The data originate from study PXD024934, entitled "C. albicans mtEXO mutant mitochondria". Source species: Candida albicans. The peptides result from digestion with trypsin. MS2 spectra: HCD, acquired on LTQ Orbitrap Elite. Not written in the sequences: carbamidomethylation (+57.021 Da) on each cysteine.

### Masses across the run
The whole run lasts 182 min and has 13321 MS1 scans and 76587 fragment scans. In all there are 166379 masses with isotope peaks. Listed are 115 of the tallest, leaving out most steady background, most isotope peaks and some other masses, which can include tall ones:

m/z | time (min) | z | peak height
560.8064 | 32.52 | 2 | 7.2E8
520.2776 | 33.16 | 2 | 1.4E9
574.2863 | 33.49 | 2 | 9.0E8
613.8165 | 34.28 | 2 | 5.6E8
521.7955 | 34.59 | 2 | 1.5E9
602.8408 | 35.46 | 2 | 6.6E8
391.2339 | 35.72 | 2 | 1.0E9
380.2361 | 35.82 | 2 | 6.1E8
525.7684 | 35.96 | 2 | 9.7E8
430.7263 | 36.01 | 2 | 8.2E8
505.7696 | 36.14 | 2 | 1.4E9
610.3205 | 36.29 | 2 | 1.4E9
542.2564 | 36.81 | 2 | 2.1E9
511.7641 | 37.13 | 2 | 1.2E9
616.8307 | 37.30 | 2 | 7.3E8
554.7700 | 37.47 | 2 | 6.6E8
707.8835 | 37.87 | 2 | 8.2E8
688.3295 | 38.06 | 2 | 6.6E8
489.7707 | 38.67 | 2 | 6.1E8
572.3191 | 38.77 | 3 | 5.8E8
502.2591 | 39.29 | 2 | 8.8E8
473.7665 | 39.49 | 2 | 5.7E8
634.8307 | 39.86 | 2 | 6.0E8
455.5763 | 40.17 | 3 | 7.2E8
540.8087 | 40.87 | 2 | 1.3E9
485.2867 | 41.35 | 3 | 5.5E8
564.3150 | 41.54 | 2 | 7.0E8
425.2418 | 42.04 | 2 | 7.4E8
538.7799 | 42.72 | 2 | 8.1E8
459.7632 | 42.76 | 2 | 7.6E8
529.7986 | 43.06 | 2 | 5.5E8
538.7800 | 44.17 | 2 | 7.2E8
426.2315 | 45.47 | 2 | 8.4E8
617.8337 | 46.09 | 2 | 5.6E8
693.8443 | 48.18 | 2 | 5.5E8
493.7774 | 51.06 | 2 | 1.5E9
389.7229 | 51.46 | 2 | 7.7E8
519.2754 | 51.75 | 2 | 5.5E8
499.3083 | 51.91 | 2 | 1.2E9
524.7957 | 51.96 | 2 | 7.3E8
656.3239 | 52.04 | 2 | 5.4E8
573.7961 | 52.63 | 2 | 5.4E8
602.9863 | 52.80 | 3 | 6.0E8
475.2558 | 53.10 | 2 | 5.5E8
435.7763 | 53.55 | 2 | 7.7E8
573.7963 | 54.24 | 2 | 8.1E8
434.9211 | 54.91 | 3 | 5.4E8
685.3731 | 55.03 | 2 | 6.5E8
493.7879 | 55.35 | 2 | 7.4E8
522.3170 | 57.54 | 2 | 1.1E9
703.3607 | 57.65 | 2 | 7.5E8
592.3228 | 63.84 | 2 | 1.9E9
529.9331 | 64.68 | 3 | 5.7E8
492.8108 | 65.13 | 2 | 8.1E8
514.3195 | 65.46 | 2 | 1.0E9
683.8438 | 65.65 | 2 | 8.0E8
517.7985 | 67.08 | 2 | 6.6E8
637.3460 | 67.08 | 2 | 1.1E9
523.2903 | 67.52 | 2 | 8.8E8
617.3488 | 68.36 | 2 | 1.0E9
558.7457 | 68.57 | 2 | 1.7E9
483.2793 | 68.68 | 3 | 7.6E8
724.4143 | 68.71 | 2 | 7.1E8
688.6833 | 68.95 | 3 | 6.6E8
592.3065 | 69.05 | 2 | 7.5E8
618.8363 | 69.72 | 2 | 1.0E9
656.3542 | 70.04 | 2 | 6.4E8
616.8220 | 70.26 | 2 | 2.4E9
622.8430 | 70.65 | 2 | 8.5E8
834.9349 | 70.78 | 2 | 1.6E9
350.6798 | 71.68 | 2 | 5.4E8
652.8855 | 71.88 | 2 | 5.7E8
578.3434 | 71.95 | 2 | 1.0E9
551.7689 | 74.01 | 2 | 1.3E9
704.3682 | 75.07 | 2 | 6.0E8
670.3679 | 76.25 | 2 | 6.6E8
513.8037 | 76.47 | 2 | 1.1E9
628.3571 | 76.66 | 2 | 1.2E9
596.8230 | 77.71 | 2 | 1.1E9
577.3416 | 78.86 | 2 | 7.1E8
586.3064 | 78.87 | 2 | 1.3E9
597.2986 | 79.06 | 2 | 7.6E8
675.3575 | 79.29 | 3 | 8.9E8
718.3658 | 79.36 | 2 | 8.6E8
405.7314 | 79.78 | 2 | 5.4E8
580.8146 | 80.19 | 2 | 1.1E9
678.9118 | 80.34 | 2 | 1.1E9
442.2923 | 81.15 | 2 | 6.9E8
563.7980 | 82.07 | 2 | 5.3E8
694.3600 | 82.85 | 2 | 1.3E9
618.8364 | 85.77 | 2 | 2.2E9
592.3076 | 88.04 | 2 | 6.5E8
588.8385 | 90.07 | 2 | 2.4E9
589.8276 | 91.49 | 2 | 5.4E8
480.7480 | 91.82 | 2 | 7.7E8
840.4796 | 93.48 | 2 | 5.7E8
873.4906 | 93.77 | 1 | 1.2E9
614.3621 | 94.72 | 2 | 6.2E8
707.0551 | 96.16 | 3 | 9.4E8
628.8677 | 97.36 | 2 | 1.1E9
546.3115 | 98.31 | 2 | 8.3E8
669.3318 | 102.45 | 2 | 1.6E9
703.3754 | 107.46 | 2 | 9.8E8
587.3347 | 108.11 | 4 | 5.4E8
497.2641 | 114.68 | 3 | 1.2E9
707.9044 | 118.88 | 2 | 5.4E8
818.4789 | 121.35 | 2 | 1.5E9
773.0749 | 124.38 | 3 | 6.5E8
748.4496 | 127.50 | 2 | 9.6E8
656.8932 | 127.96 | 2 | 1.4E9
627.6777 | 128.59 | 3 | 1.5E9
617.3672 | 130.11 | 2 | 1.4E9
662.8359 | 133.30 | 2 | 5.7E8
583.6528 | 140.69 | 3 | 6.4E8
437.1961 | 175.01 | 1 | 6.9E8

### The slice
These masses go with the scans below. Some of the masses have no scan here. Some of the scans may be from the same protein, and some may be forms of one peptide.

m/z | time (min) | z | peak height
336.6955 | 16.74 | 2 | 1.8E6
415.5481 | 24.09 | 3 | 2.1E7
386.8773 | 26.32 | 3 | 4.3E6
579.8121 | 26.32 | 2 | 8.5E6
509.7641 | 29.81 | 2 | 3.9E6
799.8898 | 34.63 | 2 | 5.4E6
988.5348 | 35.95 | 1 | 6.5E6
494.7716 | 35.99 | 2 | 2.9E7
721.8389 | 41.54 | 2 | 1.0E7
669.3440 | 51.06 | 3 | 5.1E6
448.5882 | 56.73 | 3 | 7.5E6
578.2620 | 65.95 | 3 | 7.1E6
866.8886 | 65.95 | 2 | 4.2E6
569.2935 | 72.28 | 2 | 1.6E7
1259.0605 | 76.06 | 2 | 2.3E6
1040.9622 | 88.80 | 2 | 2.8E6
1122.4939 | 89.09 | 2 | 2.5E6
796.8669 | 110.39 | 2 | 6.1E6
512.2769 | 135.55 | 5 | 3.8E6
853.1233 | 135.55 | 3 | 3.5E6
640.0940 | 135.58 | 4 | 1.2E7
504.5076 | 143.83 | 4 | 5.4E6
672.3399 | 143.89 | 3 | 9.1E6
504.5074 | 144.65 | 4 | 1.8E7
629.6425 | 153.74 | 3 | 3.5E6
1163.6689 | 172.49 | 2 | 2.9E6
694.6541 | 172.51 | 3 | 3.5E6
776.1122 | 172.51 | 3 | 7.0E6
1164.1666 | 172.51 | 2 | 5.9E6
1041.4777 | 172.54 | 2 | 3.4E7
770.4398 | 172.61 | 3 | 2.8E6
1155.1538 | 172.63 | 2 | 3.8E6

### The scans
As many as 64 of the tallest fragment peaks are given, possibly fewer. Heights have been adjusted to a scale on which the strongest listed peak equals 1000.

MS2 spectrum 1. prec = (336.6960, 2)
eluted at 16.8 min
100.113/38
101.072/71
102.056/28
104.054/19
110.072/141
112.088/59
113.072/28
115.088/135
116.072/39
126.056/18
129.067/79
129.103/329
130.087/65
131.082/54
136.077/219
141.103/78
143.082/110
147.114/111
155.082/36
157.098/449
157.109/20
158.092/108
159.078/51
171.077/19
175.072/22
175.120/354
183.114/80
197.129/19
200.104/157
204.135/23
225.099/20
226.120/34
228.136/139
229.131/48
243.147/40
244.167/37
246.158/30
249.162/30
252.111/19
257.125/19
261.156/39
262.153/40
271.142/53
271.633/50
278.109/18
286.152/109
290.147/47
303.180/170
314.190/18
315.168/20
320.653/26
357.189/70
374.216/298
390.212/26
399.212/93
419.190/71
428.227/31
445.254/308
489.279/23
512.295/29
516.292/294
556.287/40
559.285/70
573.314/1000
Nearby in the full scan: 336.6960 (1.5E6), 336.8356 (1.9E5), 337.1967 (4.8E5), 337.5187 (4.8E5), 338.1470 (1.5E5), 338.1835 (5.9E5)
Marked peaks:
y_1	175.120
y_2	246.158
y_3	303.180
y_4	374.216
y_5	445.254
y_6	516.292
y_7	573.314
b_2	157.098
b_3	228.136
y_1-18	157.109
y_1-17	158.092
y_2-17	229.131
y_3-17	286.152
y_4-17	357.189
y_5-17	428.227
y_7-17	556.287
a_2	129.103
GA-28 internal	101.072
AA-28 internal	115.088
GA internal	129.067
AA internal	143.082
GAA internal	200.104
GAAA internal	271.142
immonium R-17	112.088
Call: VGAAAGAR
Estimated probability: 99%
Protein: Abp1p (ABP1, Q5AFA8)

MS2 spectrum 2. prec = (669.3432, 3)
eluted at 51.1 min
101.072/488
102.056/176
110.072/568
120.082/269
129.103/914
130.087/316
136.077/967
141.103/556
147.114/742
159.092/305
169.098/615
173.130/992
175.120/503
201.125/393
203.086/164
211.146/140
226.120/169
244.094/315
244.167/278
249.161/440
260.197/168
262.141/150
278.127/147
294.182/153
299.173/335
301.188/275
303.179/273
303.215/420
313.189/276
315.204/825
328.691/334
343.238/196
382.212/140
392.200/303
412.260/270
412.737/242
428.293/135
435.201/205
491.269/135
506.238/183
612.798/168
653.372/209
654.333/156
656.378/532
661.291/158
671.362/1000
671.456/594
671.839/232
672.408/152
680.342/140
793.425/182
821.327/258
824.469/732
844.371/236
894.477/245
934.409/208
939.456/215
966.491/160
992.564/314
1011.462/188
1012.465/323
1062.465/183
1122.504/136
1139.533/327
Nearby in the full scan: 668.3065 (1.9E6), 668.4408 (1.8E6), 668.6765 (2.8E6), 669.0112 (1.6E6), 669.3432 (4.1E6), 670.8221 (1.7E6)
Marked peaks:
y_1	175.120
y_6	656.378
y_6^2	328.691
y_8	824.469
y_8^2	412.737
y_10	992.564
b_8	844.371
b_10	1012.465
immonium E	102.056
Call: AADKEEEAPAPAPAPSLPSR as its M+2 isotope
Estimated probability: 75%
Protein: Abp1p (ABP1, Q5AFA8), if the peptide is right

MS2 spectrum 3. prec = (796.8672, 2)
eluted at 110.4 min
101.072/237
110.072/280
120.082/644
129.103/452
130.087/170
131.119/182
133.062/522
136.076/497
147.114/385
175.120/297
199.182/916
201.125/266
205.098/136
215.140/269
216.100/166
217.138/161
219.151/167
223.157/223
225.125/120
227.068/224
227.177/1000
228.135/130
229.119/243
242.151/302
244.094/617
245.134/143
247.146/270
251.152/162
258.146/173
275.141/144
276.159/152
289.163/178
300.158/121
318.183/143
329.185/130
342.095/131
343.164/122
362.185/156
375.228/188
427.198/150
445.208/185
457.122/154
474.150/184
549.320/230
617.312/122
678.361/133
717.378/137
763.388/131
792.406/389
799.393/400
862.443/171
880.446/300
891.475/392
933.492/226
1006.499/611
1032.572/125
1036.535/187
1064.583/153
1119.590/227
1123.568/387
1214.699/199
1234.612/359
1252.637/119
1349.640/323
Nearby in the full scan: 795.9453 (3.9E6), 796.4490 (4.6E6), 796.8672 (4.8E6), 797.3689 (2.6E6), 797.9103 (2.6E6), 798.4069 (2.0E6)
Marked peaks:
y_1	175.120
y_2	289.163
y_4	549.320
y_5	678.361
y_6	792.406
y_7	891.475
y_8	1006.499
y_9	1119.590
y_10	1234.612
y_11	1349.640
b_2	244.094
b_4	474.150
b_2-17	227.068
b_3-17	342.095
b_4-17	457.122
a_2	216.100
VNE internal	343.164
immonium Q	101.072
immonium F	120.082
Call: DQDDLDVNEFLNR
Estimated probability: 99%
Protein: Abp1p (ABP1, Q5AFA8)
Probably co-isolated: LLIQSGVYDQVVEK, 2+, precursor 795.95. Ions: y_1 147.114, b_2 227.177, y_2 276.159, y_3 375.228, y_6 717.378, y_7 880.446, y_9 1036.535, y_10 1123.568

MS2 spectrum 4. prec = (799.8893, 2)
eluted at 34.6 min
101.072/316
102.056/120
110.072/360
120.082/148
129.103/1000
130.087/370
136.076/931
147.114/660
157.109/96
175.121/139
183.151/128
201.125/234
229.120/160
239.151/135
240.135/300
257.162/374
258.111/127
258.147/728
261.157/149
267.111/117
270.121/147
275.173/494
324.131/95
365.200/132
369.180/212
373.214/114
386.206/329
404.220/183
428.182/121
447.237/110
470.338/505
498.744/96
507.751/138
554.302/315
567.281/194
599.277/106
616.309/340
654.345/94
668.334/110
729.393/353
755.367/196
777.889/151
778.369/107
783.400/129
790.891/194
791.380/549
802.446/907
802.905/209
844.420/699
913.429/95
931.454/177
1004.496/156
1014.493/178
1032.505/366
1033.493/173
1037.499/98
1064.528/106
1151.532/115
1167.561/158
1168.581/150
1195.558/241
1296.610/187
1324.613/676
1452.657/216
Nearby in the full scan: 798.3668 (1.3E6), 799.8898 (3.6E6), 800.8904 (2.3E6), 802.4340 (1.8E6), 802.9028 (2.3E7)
Marked peaks:
y_1	147.114
y_2	275.173
y_3	404.220
y_4	567.281
y_5	668.334
y_6	755.367
b_6	616.309
b_7	729.393
b_7^2	365.200
b_8	844.420
b_9	931.454
b_10	1032.505
b_11	1195.558
b_12	1324.613
b_13	1452.657
y_1-18	129.103
y_1-17	130.087
y_2-18	257.162
y_2-17	258.147
y_3-18	386.206
y_9-17	1037.499
b_6-17	599.277
b_10-18	1014.493
b_10-18^2	507.751
a_12	1296.610
prec-18^2	790.891
prec-17^2	791.380
ID-28 internal	201.125
ID internal	229.120
EQ internal	258.111
immonium Q	101.072
immonium E	102.056
immonium Y	136.076
Call: RSETAAIDSTYEQK
Estimated probability: 99%
Protein: V-type proton ATPase subunit E (VMA4, O94072)

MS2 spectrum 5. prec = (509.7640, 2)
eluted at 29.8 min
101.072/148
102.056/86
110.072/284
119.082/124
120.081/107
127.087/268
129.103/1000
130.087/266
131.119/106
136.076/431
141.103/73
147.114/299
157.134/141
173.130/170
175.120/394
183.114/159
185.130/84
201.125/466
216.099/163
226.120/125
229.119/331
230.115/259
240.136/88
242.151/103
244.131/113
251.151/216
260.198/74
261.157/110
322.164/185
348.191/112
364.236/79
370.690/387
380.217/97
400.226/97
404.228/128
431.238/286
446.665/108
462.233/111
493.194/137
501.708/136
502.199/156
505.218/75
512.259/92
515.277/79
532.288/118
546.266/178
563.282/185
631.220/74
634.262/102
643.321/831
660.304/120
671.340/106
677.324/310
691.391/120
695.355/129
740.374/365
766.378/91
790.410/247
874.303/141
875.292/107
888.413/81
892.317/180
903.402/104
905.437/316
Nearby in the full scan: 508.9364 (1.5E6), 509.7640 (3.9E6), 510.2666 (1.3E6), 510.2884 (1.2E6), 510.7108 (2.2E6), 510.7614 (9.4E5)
Marked peaks:
y_1	147.114
y_2	261.157
y_3	348.191
y_4	462.233
y_5	563.282
y_6	677.324
y_7	790.410
y_8	905.437
b_2	229.119
b_6	671.340
y_1-18	129.103
y_1-17	130.087
y_2-17	244.131
y_6-17	660.304
y_8-17	888.413
a_2	201.125
Call: IDINTNSNK
Estimated probability: 99%
Protein: Abp1p (ABP1, Q5AFA8)

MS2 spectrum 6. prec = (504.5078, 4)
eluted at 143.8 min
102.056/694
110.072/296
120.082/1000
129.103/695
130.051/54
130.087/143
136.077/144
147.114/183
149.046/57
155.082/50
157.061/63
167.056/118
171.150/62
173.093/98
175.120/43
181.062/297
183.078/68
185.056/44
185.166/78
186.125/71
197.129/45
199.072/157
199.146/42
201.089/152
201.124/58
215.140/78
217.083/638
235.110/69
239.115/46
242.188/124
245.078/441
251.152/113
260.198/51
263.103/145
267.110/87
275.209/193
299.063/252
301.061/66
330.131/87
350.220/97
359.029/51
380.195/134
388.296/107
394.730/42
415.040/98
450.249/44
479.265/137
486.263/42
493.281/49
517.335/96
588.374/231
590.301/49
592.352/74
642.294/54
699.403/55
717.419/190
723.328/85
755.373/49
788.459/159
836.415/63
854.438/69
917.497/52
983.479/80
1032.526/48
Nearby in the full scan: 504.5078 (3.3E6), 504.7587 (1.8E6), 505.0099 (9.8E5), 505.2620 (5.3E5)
Marked peaks:
y_1	147.114
y_2	275.209
y_3	388.296
y_4	517.335
y_5	588.374
y_6	717.419
y_7	788.459
y_7^2	394.730
y_8	917.497
y_9	1032.526
y_10^2	590.301
b_2	245.078
b_6	723.328
b_7	836.415
b_8	983.479
y_1-18	129.103
y_1-17	130.087
y_6-18	699.403
y_8-18^2	450.249
a_2	217.083
EA-28 internal	173.093
EA-18 internal	183.078
EA internal	201.089
FD-28 internal	235.110
HE-28 internal	239.115
LK internal	242.188
LH internal	251.152
FD internal	263.103
HE internal	267.110
EAE internal	330.131
VLH internal	350.220
LHE internal	380.195
EVLH internal	479.265
LHEI internal	493.281
immonium E	102.056
immonium H	110.072
immonium F	120.082
Call: DEVLHEIFDEAEAELKK
Estimated probability: 99%
Protein: V-type proton ATPase subunit E (VMA4, O94072)

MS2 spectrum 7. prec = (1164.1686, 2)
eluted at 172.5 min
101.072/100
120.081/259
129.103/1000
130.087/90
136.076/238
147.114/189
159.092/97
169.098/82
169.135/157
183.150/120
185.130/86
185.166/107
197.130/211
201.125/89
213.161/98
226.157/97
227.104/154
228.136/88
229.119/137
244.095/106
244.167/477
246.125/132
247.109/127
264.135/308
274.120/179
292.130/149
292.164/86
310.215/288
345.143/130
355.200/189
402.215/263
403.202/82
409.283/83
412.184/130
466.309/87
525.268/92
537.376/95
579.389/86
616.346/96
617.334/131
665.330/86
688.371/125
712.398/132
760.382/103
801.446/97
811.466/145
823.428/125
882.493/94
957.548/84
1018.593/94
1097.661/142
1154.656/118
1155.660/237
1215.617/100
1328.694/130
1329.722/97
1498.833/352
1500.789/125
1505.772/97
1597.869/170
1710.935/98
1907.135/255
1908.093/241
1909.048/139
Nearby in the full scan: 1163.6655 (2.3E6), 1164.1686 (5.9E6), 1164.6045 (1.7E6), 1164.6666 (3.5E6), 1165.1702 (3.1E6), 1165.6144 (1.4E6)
Marked peaks:
y_1	147.114
y_2	244.167
y_5	617.334
y_6	688.371
y_7	801.446
y_9	957.548
y_11	1215.617
y_12	1328.694
y_14	1498.833
y_15	1597.869
b_2	292.130
b_5	616.346
y_1-18	129.103
y_1-17	130.087
y_2-18	226.157
y_3-18	355.200
b_2-18	274.120
b_3-18	402.215
b_3-17	403.202
b_6-17	712.398
b_7-17	811.466
a_1	101.072
a_2	264.135
prec-18^2	1154.656
PVL internal	310.215
PVLV internal	409.283
PVLVGL internal	579.389
immonium Y	136.076
Call: QYKPVLVGLIEEGVLALMEPK as its M+1 isotope
Estimated probability: 99%
Protein: V-type proton ATPase subunit E (VMA4, O94072)

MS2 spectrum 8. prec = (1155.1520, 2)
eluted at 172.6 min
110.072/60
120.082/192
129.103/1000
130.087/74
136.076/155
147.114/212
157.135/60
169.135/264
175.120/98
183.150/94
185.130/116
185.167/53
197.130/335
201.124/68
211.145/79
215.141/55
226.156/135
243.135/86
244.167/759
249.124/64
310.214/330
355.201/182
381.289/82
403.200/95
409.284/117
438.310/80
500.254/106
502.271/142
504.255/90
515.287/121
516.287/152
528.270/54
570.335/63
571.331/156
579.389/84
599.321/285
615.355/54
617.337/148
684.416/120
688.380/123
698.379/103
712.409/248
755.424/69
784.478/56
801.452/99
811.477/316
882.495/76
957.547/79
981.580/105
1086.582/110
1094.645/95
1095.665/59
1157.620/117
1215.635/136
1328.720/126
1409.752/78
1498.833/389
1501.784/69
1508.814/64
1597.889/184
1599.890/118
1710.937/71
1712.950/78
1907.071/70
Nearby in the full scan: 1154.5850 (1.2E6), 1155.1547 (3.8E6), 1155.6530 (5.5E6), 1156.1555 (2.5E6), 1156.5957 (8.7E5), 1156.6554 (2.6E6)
Marked peaks:
y_1	147.114
y_2	244.167
y_4	504.255
y_5	617.337
y_6	688.380
y_7	801.452
y_9	957.547
y_10	1086.582
y_11	1215.635
y_12	1328.720
y_14	1498.833
y_15	1597.889
y_18	1907.071
b_3	403.200
b_4	500.254
b_5	599.321
b_6	712.409
b_7	811.477
b_9	981.580
b_10	1094.645
b_13	1409.752
b_14	1508.814
y_1-18	129.103
y_1-17	130.087
y_2-18	226.156
y_3-18	355.201
LA-28 internal	157.135
PV-28 internal	169.135
LA internal	185.130
PV internal	197.130
IE-28 internal	215.141
IE internal	243.135
PVL internal	310.214
PVLV internal	409.284
KPVL internal	438.310
PVLVGL internal	579.389
immonium Y	136.076
Call: (pyro)-QYKPVLVGLIEEGVLALMEPK
Estimated probability: 99%
Protein: V-type proton ATPase subunit E (VMA4, O94072)

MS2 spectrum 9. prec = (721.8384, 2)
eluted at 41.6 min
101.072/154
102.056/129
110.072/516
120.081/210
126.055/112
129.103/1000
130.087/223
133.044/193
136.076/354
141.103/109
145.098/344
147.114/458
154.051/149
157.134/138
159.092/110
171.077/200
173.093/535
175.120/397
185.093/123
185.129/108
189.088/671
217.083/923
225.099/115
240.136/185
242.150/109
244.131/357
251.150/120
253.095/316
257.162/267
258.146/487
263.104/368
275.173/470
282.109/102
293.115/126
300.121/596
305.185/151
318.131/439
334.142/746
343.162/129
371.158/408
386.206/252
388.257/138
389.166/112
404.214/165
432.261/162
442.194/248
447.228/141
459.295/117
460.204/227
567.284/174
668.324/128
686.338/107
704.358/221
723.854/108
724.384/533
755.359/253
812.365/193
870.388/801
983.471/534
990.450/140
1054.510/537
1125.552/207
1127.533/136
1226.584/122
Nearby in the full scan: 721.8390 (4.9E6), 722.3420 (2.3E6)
Compared with scan 4, the neutral mass is about 156.10 Da lighter. The peaks in common include scan 4's y_1, y_2, y_3, y_4, y_5 and y_6. Shifted by that mass: scan 4's b_6 to 460.204 (b_5 here).
Marked peaks:
y_1	147.114
y_2	275.173
y_3	404.214
y_4	567.284
y_5	668.324
y_6	755.359
y_7	870.388
y_8	983.471
y_9	1054.510
y_10	1125.552
y_11	1226.584
b_2	217.083
b_3	318.131
b_4	389.166
b_5	460.204
y_1-18	129.103
y_1-17	130.087
y_2-18	257.162
y_2-17	258.146
y_3-18	386.206
b_3-18	300.121
b_4-18	371.158
b_5-18	442.194
a_2	189.088
TA-28 internal	145.098
AI-28 internal	157.134
TA internal	173.093
AI internal	185.129
TAA internal	244.131
YE internal	293.115
immonium Q	101.072
immonium E	102.056
immonium Y	136.076
Call: SETAAIDSTYEQK
Estimated probability: 99%
Protein: V-type proton ATPase subunit E (VMA4, O94072)

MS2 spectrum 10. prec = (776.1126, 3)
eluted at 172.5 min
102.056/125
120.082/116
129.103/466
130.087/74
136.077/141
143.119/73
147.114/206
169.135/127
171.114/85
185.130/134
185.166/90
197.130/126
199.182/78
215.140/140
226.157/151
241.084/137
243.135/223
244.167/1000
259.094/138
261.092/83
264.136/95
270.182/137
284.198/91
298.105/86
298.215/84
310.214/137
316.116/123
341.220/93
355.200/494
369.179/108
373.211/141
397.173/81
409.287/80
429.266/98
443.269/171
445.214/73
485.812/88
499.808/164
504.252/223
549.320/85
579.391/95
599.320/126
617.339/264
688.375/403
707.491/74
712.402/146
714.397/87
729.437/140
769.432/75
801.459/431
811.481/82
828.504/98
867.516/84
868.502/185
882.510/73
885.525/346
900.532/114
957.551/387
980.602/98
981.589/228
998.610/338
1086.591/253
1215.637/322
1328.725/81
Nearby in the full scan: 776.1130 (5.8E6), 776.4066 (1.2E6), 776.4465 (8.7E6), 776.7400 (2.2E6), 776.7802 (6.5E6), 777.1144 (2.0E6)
Relative to scan 8, the neutral mass is about 17.03 Da heavier. Recurring here: scan 8's y_4, y_5, y_6, y_7, y_9, y_10, y_11 and y_12. Shifted by that mass: that scan's b_6 to 729.437, b_7 to 828.504, b_9 to 998.610.
Marked peaks:
y_1	147.114
y_2	244.167
y_3	373.211
y_4	504.252
y_5	617.339
y_6	688.375
y_7	801.459
y_8	900.532
y_9	957.551
y_10	1086.591
y_11	1215.637
y_12	1328.725
b_6	729.437
b_7	828.504
b_8	885.525
b_8^2	443.269
b_9	998.610
b_9^2	499.808
y_1-18	129.103
y_1-17	130.087
y_2-18	226.157
y_3-18	355.200
y_8-18	882.510
b_5-17	599.320
b_6-17	712.402
b_7-17	811.481
b_8-18	867.516
b_8-17	868.502
b_9-18	980.602
b_9-17	981.589
a_2	264.136
GL-28 internal	143.119
PV-28 internal	169.135
GL internal	171.114
LA internal	185.130
PV internal	197.130
IE-28 internal	215.140
EE-18 internal	241.084
IE internal	243.135
EE internal	259.094
ME internal	261.092
LVG internal	270.182
GLI internal	284.198
EEG-18 internal	298.105
LAL internal	298.215
PVL internal	310.214
EEG internal	316.116
GVLA internal	341.220
PVLV internal	409.287
ALME internal	445.214
PVLVGL internal	579.391
immonium E	102.056
immonium Y	136.077
Call: QYKPVLVGLIEEGVLALMEPK
Estimated probability: 99%
Protein: V-type proton ATPase subunit E (VMA4, O94072)

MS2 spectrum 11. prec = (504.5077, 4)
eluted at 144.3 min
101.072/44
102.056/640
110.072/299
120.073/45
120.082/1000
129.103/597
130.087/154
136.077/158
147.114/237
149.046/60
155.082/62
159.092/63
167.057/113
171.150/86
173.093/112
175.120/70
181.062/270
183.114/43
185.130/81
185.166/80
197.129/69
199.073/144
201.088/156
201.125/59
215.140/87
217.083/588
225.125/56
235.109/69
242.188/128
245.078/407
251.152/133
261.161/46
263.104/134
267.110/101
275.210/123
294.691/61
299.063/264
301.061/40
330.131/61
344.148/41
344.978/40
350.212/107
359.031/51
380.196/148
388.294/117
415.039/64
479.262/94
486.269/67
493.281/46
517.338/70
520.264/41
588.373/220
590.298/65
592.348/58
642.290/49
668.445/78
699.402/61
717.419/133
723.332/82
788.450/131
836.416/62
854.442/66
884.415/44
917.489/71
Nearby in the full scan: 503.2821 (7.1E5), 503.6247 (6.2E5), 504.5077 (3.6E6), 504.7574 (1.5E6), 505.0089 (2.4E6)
Same precursor as scan 6. Recurring here: that scan's y_2, y_3, y_4, y_5, y_6, y_7, y_8 and y_10^2.
Marked peaks:
y_1	147.114
y_2	275.210
y_3	388.294
y_4	517.338
y_5	588.373
y_5^2	294.691
y_6	717.419
y_7	788.450
y_8	917.489
y_10^2	590.298
y_13^3	520.264
b_2	245.078
b_3	344.148
b_6	723.332
b_7	836.416
y_1-18	129.103
y_1-17	130.087
y_6-18	699.402
y_6-18^2	350.212
a_2	217.083
EA-28 internal	173.093
EA internal	201.088
FD-28 internal	235.109
LK internal	242.188
LH internal	251.152
IF internal	261.161
FD internal	263.104
HE internal	267.110
EAE internal	330.131
LHE internal	380.196
EVLH internal	479.262
LHEI internal	493.281
immonium E	102.056
immonium H	110.072
immonium F	120.082
Call: DEVLHEIFDEAEAELKK
Estimated probability: 99%
Protein: V-type proton ATPase subunit E (VMA4, O94072)

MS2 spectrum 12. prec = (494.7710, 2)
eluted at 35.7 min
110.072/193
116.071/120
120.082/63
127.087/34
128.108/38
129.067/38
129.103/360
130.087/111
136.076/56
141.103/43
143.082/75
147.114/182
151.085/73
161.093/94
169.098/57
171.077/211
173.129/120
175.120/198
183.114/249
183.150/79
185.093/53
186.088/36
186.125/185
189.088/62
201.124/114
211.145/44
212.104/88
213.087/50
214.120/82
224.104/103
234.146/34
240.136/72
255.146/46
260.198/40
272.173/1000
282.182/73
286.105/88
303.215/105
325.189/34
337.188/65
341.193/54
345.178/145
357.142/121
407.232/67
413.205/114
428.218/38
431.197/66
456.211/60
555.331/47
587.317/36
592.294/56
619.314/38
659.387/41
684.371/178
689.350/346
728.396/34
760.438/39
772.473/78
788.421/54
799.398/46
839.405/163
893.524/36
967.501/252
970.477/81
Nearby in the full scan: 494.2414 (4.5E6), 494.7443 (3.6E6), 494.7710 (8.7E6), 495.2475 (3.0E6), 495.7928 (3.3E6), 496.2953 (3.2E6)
Marked peaks:
y_1	147.114
y_2	234.146
y_6	592.294
y_7	689.350
y_7^2	345.178
y_8	788.421
b_2	201.124
y_1-18	129.103
y_1-17	130.087
b_2-18	183.114
b_3-18	282.182
a_2	173.129
PGSD internal	357.142
PGSDV internal	456.211
Call: VTVPGSDVSK
Estimated probability: 99%
Protein: Abp1p (ABP1, Q5AFA8)

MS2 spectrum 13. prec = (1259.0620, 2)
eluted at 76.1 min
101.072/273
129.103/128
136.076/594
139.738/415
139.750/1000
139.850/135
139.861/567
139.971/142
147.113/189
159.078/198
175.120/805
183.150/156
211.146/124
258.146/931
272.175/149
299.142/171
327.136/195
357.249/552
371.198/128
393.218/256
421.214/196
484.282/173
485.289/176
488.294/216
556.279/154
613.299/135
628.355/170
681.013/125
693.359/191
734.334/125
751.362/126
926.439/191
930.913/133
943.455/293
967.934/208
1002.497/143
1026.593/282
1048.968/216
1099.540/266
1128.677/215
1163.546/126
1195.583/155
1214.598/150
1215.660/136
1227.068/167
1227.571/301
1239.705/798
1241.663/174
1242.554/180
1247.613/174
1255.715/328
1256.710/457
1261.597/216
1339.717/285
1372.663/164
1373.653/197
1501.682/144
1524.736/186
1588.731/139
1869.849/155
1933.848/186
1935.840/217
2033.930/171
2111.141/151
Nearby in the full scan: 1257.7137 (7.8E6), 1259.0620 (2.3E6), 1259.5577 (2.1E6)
Marked peaks:
y_1	147.113
y_3	357.249
y_4	488.294
y_8	943.455
y_10	1099.540
y_12	1372.663
y_13	1501.682
y_13^2	751.362
y_14	1588.731
y_17	1933.848
y_18^2	1048.968
b_2	159.078
b_3	258.146
b_4	421.214
y_1-18	129.103
y_6-64	628.355
y_8-17	926.439
y_11-64	1195.583
y_11-17	1242.554
y_14-64	1524.736
y_17-64	1869.849
a_4	393.218
prec-64^2	1227.068
immonium Q	101.072
immonium Y	136.076
prec-64^2+i	1227.571
Call: TGVYYGQCSELCGVNHGM(ox)MPIK
Estimated probability: 95%
Protein: Cytochrome c oxidase subunit 2 (COX2, Q9B8D8)

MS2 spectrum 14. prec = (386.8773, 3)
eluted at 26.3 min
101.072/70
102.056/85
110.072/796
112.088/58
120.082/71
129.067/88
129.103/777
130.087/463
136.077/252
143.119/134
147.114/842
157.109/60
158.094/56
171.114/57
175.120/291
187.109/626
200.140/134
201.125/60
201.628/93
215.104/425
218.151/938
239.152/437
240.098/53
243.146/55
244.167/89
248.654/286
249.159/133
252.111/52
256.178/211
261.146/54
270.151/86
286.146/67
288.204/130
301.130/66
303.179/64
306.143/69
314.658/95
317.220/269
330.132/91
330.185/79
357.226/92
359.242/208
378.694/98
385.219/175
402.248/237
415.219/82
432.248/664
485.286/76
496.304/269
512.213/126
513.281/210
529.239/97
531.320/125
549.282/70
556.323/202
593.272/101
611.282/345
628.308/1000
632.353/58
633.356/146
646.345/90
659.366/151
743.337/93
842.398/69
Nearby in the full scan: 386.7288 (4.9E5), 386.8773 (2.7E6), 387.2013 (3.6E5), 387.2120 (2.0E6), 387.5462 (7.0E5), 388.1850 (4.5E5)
Marked peaks:
y_1	147.114
y_2	218.151
y_3	317.220
y_4	432.248
y_5	531.320
y_6	646.345
b_2	256.178
b_3	385.219
b_4	513.281
b_5	628.308
b_5^2	314.658
b_7	842.398
y_1-18	129.103
y_1-17	130.087
y_2-18	200.140
y_2-17	201.125
y_4-17	415.219
b_2-17	239.152
b_2-17^2	120.082
b_5-17	611.282
b_5-17^2	306.143
a_3	357.226
a_4	485.286
VA-28 internal	143.119
VA internal	171.114
DV-28 internal	187.109
DV internal	215.104
DVD internal	330.132
REQD internal	529.239
immonium Q	101.072
immonium E	102.056
immonium R-17	112.088
Call: VREQDVDVAK
Estimated probability: 99%
Protein: V-type proton ATPase subunit E (VMA4, O94072)

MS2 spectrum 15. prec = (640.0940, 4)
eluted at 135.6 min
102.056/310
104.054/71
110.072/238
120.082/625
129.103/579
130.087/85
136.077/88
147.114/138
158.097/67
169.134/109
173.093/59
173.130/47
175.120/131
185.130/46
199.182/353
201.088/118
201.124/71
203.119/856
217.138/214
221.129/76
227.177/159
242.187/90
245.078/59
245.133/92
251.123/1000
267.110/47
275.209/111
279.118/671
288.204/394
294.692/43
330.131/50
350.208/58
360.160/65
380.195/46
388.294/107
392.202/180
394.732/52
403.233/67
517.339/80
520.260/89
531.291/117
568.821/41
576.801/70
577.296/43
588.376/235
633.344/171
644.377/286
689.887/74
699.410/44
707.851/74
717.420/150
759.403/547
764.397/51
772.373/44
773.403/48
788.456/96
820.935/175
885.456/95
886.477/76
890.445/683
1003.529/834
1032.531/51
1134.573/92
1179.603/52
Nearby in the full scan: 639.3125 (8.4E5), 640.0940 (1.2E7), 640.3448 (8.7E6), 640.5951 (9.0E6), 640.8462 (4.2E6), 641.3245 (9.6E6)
Compared with scan 6, this peptide measures about 542.34 Da heavier. Shared peaks include scan 6's y_2, y_3, y_4, y_5, y_6, y_7, y_7^2 and y_9.
Marked peaks:
y_1	147.114
y_2	275.209
y_3	388.294
y_4	517.339
y_5	588.376
y_5^2	294.692
y_6	717.420
y_7	788.456
y_7^2	394.732
y_9	1032.531
y_10	1179.603
b_2	227.177
b_10^2	568.821
b_11^2	633.344
b_12^2	689.887
b_14^2	820.935
b_15^2	885.456
y_1-18	129.103
y_1-17	130.087
y_6-18	699.410
y_6-18^2	350.208
a_2	199.182
EAE internal	330.131
LHE internal	380.195
immonium E	102.056
immonium H	110.072
immonium F	120.082
Call: ILSTKDEVLHEIFDEAEAELKK
Estimated probability: 99%
Protein: V-type proton ATPase subunit E (VMA4, O94072)

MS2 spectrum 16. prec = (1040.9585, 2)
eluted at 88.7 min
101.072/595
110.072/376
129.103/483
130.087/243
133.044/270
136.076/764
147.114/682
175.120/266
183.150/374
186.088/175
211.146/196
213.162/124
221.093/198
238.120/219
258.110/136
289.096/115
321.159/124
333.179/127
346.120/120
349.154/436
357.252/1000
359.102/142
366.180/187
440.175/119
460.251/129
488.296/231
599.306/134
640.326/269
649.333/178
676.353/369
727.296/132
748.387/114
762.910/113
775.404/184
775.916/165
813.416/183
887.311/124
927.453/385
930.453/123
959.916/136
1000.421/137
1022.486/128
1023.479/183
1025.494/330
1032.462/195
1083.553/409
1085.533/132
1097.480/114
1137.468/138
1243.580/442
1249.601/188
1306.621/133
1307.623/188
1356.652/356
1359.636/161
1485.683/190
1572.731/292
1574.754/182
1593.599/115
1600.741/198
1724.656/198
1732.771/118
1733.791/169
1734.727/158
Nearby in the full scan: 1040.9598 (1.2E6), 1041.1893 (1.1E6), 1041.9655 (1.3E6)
Compared with scan 13, this peptide measures about 436.21 Da lighter. Recurring here: scan 13's y_1, y_3 and y_4.
Marked peaks:
y_1	147.114
y_3	357.252
y_4	488.296
y_6	676.353
y_7	813.416
y_8	927.453
y_10	1083.553
y_11	1243.580
y_12	1356.652
y_13	1485.683
y_14	1572.731
y_15	1732.771
b_2	221.093
b_3	349.154
b_14	1593.599
b_15	1724.656
y_1-18	129.103
y_1-17	130.087
a_3	321.159
prec-17^2	1032.462
PI-28 internal	183.150
GQ internal	186.088
PI internal	211.146
QC internal	289.096
GQC internal	346.120
NHGM internal	440.175
immonium Q	101.072
immonium H	110.072
immonium C(cam)	133.044
immonium Y	136.076
Call: YGQCSELCGVNHGMMPIK
Estimated probability: 99%
Protein: Cytochrome c oxidase subunit 2 (COX2, Q9B8D8)

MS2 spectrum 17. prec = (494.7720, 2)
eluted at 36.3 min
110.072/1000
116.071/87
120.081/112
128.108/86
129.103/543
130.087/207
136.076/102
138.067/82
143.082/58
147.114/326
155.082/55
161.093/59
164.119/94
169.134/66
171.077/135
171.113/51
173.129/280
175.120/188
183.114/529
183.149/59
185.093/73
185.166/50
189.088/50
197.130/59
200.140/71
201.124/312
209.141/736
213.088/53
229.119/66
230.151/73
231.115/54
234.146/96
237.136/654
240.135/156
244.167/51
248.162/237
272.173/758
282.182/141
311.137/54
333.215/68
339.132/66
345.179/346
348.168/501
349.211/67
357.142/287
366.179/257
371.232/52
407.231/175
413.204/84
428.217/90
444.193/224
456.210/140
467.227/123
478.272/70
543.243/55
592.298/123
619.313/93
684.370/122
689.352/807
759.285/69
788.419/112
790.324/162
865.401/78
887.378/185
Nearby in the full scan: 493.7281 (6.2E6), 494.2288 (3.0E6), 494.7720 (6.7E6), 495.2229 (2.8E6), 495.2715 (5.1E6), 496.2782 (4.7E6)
The same precursor as scan 12. Shared peaks include that scan's b_2, y_1, y_2, y_6, y_7, y_7^2 and y_8.
Marked peaks:
y_1	147.114
y_2	234.146
y_3	333.215
y_6	592.298
y_7	689.352
y_7^2	345.179
y_8	788.419
b_2	201.124
y_1-18	129.103
y_1-17	130.087
b_2-18	183.114
b_3-18	282.182
a_2	173.129
PGSD internal	357.142
PGSDV internal	456.210
PGSDVS internal	543.243
Call: VTVPGSDVSK
Estimated probability: 99%
Protein: Abp1p (ABP1, Q5AFA8)

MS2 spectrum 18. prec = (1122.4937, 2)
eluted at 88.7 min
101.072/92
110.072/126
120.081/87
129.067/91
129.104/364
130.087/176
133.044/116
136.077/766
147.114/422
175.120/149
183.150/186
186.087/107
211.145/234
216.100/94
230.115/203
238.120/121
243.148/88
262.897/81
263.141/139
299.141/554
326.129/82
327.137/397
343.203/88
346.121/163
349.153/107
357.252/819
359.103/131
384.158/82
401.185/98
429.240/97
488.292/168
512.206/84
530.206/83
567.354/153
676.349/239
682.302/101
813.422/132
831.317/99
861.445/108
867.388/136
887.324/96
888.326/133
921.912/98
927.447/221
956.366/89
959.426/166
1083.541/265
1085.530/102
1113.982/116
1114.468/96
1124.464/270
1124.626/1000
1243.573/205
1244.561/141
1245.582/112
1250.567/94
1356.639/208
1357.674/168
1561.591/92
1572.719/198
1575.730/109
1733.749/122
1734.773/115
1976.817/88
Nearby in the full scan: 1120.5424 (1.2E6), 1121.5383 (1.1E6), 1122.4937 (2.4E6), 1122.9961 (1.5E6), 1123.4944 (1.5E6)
Against scan 16, this peptide measures about 163.07 Da heavier. Shared peaks include scan 16's y_4, y_6, y_7, y_8, y_10, y_11, y_12 and y_14. Moved by the same mass: that scan's b_2 to 384.158 (b_3 here).
Marked peaks:
y_1	147.114
y_3	357.252
y_4	488.292
y_6	676.349
y_7	813.422
y_8	927.447
y_10	1083.541
y_11	1243.573
y_12	1356.639
y_14	1572.719
y_17^2	959.426
b_2	327.137
b_3	384.158
b_4	512.206
b_7	888.326
y_1-18	129.104
y_1-17	130.087
y_16-18^2	921.912
a_2	299.141
prec-17^2	1113.982
PI-28 internal	183.150
GQ internal	186.087
PI internal	211.145
HGM internal	326.129
GQC internal	346.121
YGQ internal	349.153
immonium Q	101.072
immonium H	110.072
immonium C(cam)	133.044
immonium Y	136.077
Call: YYGQCSELCGVNHGMMPIK
Estimated probability: 99%
Protein: Cytochrome c oxidase subunit 2 (COX2, Q9B8D8)

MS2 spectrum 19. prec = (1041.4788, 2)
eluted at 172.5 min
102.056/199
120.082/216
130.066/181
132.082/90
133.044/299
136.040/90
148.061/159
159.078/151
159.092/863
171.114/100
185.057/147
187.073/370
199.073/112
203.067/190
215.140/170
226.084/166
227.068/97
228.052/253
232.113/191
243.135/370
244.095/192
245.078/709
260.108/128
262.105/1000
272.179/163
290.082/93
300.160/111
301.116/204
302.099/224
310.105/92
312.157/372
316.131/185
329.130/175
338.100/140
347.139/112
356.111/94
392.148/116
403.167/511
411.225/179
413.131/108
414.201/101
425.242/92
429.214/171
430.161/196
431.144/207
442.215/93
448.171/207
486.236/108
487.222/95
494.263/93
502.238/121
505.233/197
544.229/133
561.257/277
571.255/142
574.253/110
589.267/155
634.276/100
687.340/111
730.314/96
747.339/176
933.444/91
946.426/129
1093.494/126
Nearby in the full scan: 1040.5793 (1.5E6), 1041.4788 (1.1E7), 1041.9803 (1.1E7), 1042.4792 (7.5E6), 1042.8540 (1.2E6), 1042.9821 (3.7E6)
Marked peaks:
y_1	148.061
y_2	262.105
y_4	448.171
y_5	561.257
y_6	747.339
b_2	243.135
b_3	403.167
b_4	502.238
b_5	589.267
b_8	946.426
b_9	1093.494
y_2-18	244.095
y_2-17	245.078
y_4-18	430.161
y_4-17	431.144
y_5-17	544.229
y_6-17	730.314
b_5-18	571.255
a_2	215.140
GE-28 internal	159.078
LG internal	171.114
GE internal	187.073
CV-28 internal	232.113
CV internal	260.108
EC internal	290.082
LGE internal	300.160
GEN internal	301.116
EW internal	316.131
CVS-18 internal	329.130
CVS internal	347.139
EDF internal	392.148
LGEN internal	414.201
IEW internal	429.214
EWLG internal	486.236
IEDF internal	505.233
immonium E	102.056
immonium F	120.082
immonium C(cam)	133.044
immonium W	159.092
Call: LECVSIEDFIEWLGENE
Estimated probability: 99%
Protein: Cytochrome c oxidase subunit 2 (COX2, Q9B8D8)

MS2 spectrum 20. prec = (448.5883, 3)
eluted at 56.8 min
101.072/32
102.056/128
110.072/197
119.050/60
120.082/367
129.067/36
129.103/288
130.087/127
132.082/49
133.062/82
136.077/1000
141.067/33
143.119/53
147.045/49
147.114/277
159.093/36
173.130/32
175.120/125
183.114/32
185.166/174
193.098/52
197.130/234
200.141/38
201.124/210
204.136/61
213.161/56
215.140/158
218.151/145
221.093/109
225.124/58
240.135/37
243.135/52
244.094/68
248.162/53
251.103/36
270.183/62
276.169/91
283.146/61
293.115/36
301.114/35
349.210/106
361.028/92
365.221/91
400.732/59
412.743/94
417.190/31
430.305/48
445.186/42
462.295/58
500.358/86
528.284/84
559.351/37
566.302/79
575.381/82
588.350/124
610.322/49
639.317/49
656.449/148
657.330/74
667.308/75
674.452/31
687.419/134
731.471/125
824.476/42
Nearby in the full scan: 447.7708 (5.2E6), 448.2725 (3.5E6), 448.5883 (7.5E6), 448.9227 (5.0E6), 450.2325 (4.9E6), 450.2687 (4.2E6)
Marked peaks:
y_1	175.120
y_5	588.350
y_6	687.419
y_7	824.476
y_7^2	412.743
y_10^2	566.302
b_2	213.161
a_2	185.166
SGYH internal	445.186
immonium Q	101.072
immonium H	110.072
immonium Y	136.077
Call: VLSGYHVQITAR
Estimated probability: 90%
Protein: Abp1p (ABP1, Q5AFA8)

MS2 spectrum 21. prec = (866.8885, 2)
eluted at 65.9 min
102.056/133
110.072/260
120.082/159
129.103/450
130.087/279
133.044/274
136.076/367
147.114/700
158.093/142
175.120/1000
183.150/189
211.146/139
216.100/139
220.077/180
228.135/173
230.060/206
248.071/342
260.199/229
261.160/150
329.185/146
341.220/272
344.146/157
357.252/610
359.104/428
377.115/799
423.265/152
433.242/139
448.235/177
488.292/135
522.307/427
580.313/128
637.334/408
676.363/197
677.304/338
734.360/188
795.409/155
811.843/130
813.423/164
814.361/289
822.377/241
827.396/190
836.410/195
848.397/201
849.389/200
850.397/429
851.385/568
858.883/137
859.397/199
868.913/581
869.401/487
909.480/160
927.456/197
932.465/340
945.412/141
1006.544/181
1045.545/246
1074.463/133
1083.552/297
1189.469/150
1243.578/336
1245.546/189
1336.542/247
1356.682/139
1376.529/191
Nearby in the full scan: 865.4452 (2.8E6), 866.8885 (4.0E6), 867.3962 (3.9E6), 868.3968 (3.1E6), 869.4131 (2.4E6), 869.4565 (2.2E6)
Against scan 16, the neutral mass is about 348.14 Da lighter. Recurring here: scan 16's y_1, y_3, y_4, y_6, y_7, y_8, y_10 and y_11. Moved by the same mass: that scan's b_15 to 1376.529 (b_12 here).
Marked peaks:
y_1	147.114
y_2	260.199
y_3	357.252
y_4	488.292
y_6	676.363
y_7	813.423
y_8	927.456
y_10	1083.552
y_11	1243.578
b_2	248.071
b_3	377.115
b_12	1376.529
y_1-18	129.103
y_1-17	130.087
y_13-18^2	734.360
b_2-18	230.060
b_3-18	359.104
a_1	133.044
a_2	220.077
immonium E	102.056
immonium H	110.072
Call: CSELCGVNHGMMPIK
Estimated probability: 99%
Protein: Cytochrome c oxidase subunit 2 (COX2, Q9B8D8)

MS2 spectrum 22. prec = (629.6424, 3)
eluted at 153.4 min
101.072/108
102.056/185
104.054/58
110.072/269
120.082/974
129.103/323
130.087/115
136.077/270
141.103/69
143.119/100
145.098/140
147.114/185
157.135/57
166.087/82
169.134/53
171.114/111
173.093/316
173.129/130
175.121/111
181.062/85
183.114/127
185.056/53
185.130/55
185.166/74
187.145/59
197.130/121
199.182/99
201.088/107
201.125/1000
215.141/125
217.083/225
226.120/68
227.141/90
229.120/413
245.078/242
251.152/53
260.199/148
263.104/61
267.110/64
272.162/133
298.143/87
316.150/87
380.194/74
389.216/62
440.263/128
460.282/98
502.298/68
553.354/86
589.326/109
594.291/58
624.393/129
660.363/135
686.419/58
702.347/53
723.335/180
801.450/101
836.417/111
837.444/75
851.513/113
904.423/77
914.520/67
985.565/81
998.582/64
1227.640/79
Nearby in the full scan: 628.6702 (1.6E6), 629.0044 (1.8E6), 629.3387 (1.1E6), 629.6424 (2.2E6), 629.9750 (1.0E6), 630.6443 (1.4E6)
Compared with scan 11, this peptide measures about 128.10 Da lighter. Recurring here: that scan's b_2, b_6, b_7 and y_1. Moved by the same mass: scan 11's y_3 to 260.199 (y_2 here), y_5 to 460.282 (y_4 here), y_6 to 589.326 (y_5 here), y_7 to 660.363 (y_6 here).
Marked peaks:
y_1	147.114
y_2	260.199
y_4	460.282
y_5	589.326
y_6	660.363
y_8	904.423
b_2	245.078
b_5	594.291
b_6	723.335
b_7	836.417
y_1-18	129.103
y_1-17	130.087
a_2	217.083
a_3	316.150
LHE internal	380.194
immonium E	102.056
immonium H	110.072
immonium F	120.082
Call: DEVLHEIFDEAEAELK
Estimated probability: 99%
Protein: V-type proton ATPase subunit E (VMA4, O94072)

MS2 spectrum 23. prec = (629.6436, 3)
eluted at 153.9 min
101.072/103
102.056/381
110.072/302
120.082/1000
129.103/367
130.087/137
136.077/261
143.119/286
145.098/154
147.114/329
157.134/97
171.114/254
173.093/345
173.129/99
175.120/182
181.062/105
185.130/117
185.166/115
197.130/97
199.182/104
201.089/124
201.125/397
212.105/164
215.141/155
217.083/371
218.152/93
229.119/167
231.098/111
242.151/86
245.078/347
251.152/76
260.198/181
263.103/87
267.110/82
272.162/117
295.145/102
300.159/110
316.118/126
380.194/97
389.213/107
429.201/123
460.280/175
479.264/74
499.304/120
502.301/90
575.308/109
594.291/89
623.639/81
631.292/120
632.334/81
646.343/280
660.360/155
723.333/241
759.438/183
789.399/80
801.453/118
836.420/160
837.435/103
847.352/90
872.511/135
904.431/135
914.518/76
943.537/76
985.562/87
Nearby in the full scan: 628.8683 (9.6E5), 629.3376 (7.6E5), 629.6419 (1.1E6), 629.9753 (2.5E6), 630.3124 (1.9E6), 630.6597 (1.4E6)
Same precursor as scan 22. Shared peaks include that scan's b_5, b_6, b_7, y_1, y_2, y_4, y_6 and y_8.
Marked peaks:
y_1	147.114
y_2	260.198
y_4	460.280
y_6	660.360
y_7	789.399
y_8	904.431
b_2	245.078
b_5	594.291
b_6	723.333
b_7	836.420
y_1-18	129.103
y_1-17	130.087
a_2	217.083
prec-18^3	623.639
DEA internal	316.118
LHE internal	380.194
EVLH internal	479.264
immonium E	102.056
immonium H	110.072
immonium F	120.082
Call: DEVLHEIFDEAEAELK
Estimated probability: 99%
Protein: V-type proton ATPase subunit E (VMA4, O94072)
Probably co-isolated: EEPNFTEVALIADEIAK, 3+, precursor 630.33. Ions: y_2 218.152, y_5 575.308, y_6 646.343, b_7 847.352, y_8 872.511

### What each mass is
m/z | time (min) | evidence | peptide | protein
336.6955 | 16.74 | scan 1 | VGAAAGAR | ABP1
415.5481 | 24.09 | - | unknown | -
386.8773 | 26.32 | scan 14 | VREQDVDVAK | VMA4
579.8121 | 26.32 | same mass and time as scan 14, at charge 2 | VREQDVDVAK | VMA4
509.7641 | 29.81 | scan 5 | IDINTNSNK | ABP1
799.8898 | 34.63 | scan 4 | RSETAAIDSTYEQK | VMA4
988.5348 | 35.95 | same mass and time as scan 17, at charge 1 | VTVPGSDVSK | ABP1
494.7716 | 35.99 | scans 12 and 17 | VTVPGSDVSK | ABP1
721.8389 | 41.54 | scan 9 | SETAAIDSTYEQK | VMA4
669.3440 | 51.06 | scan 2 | AADKEEEAPAPAPAPSLPSR as its M+2 isotope (uncertain) | ABP1, if the peptide is right
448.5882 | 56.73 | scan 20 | VLSGYHVQITAR | ABP1
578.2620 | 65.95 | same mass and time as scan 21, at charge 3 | CSELCGVNHGMMPIK | COX2
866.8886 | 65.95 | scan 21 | CSELCGVNHGMMPIK | COX2
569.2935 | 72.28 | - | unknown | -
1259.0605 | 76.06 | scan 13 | TGVYYGQCSELCGVNHGM(ox)MPIK | COX2
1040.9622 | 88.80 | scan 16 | YGQCSELCGVNHGMMPIK | COX2
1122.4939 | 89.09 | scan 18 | YYGQCSELCGVNHGMMPIK | COX2
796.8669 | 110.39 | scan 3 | DQDDLDVNEFLNR | ABP1
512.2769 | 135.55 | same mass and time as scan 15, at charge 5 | ILSTKDEVLHEIFDEAEAELKK | VMA4
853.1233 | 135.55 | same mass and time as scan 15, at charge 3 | ILSTKDEVLHEIFDEAEAELKK | VMA4
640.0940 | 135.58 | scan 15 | ILSTKDEVLHEIFDEAEAELKK | VMA4
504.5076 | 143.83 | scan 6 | DEVLHEIFDEAEAELKK | VMA4
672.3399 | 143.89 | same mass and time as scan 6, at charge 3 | DEVLHEIFDEAEAELKK | VMA4
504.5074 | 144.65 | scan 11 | DEVLHEIFDEAEAELKK | VMA4
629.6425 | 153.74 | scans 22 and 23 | DEVLHEIFDEAEAELK | VMA4
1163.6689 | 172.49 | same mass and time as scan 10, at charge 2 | QYKPVLVGLIEEGVLALMEPK | VMA4
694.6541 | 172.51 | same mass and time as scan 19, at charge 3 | LECVSIEDFIEWLGENE | COX2
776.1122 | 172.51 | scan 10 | QYKPVLVGLIEEGVLALMEPK | VMA4
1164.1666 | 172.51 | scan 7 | QYKPVLVGLIEEGVLALMEPK as its M+1 isotope | VMA4
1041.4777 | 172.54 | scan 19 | LECVSIEDFIEWLGENE | COX2
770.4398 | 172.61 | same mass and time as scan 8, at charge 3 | (pyro)-QYKPVLVGLIEEGVLALMEPK | VMA4
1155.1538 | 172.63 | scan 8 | (pyro)-QYKPVLVGLIEEGVLALMEPK | VMA4

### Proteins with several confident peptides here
- Scans 1, 3, 5, 12, 17 and 20: 5 peptides of Abp1p (ABP1, Q5AFA8). These scans cover residues 4-12, 69-78 and 107-139 of its 648 residues. Scan 2 may belong here too.
- Scans 4, 6, 7, 8, 9, 10, 11, 14, 15, 22 and 23: 7 peptides of V-type proton ATPase subunit E (VMA4, O94072). These scans cover residues 47-60, 83-104, 111-131 and 136-145 of its 226 residues.
- Scans 13, 16, 18, 19 and 21: 5 peptides of Cytochrome c oxidase subunit 2 (COX2, Q9B8D8). These scans cover residues 203-241 of its 262 residues.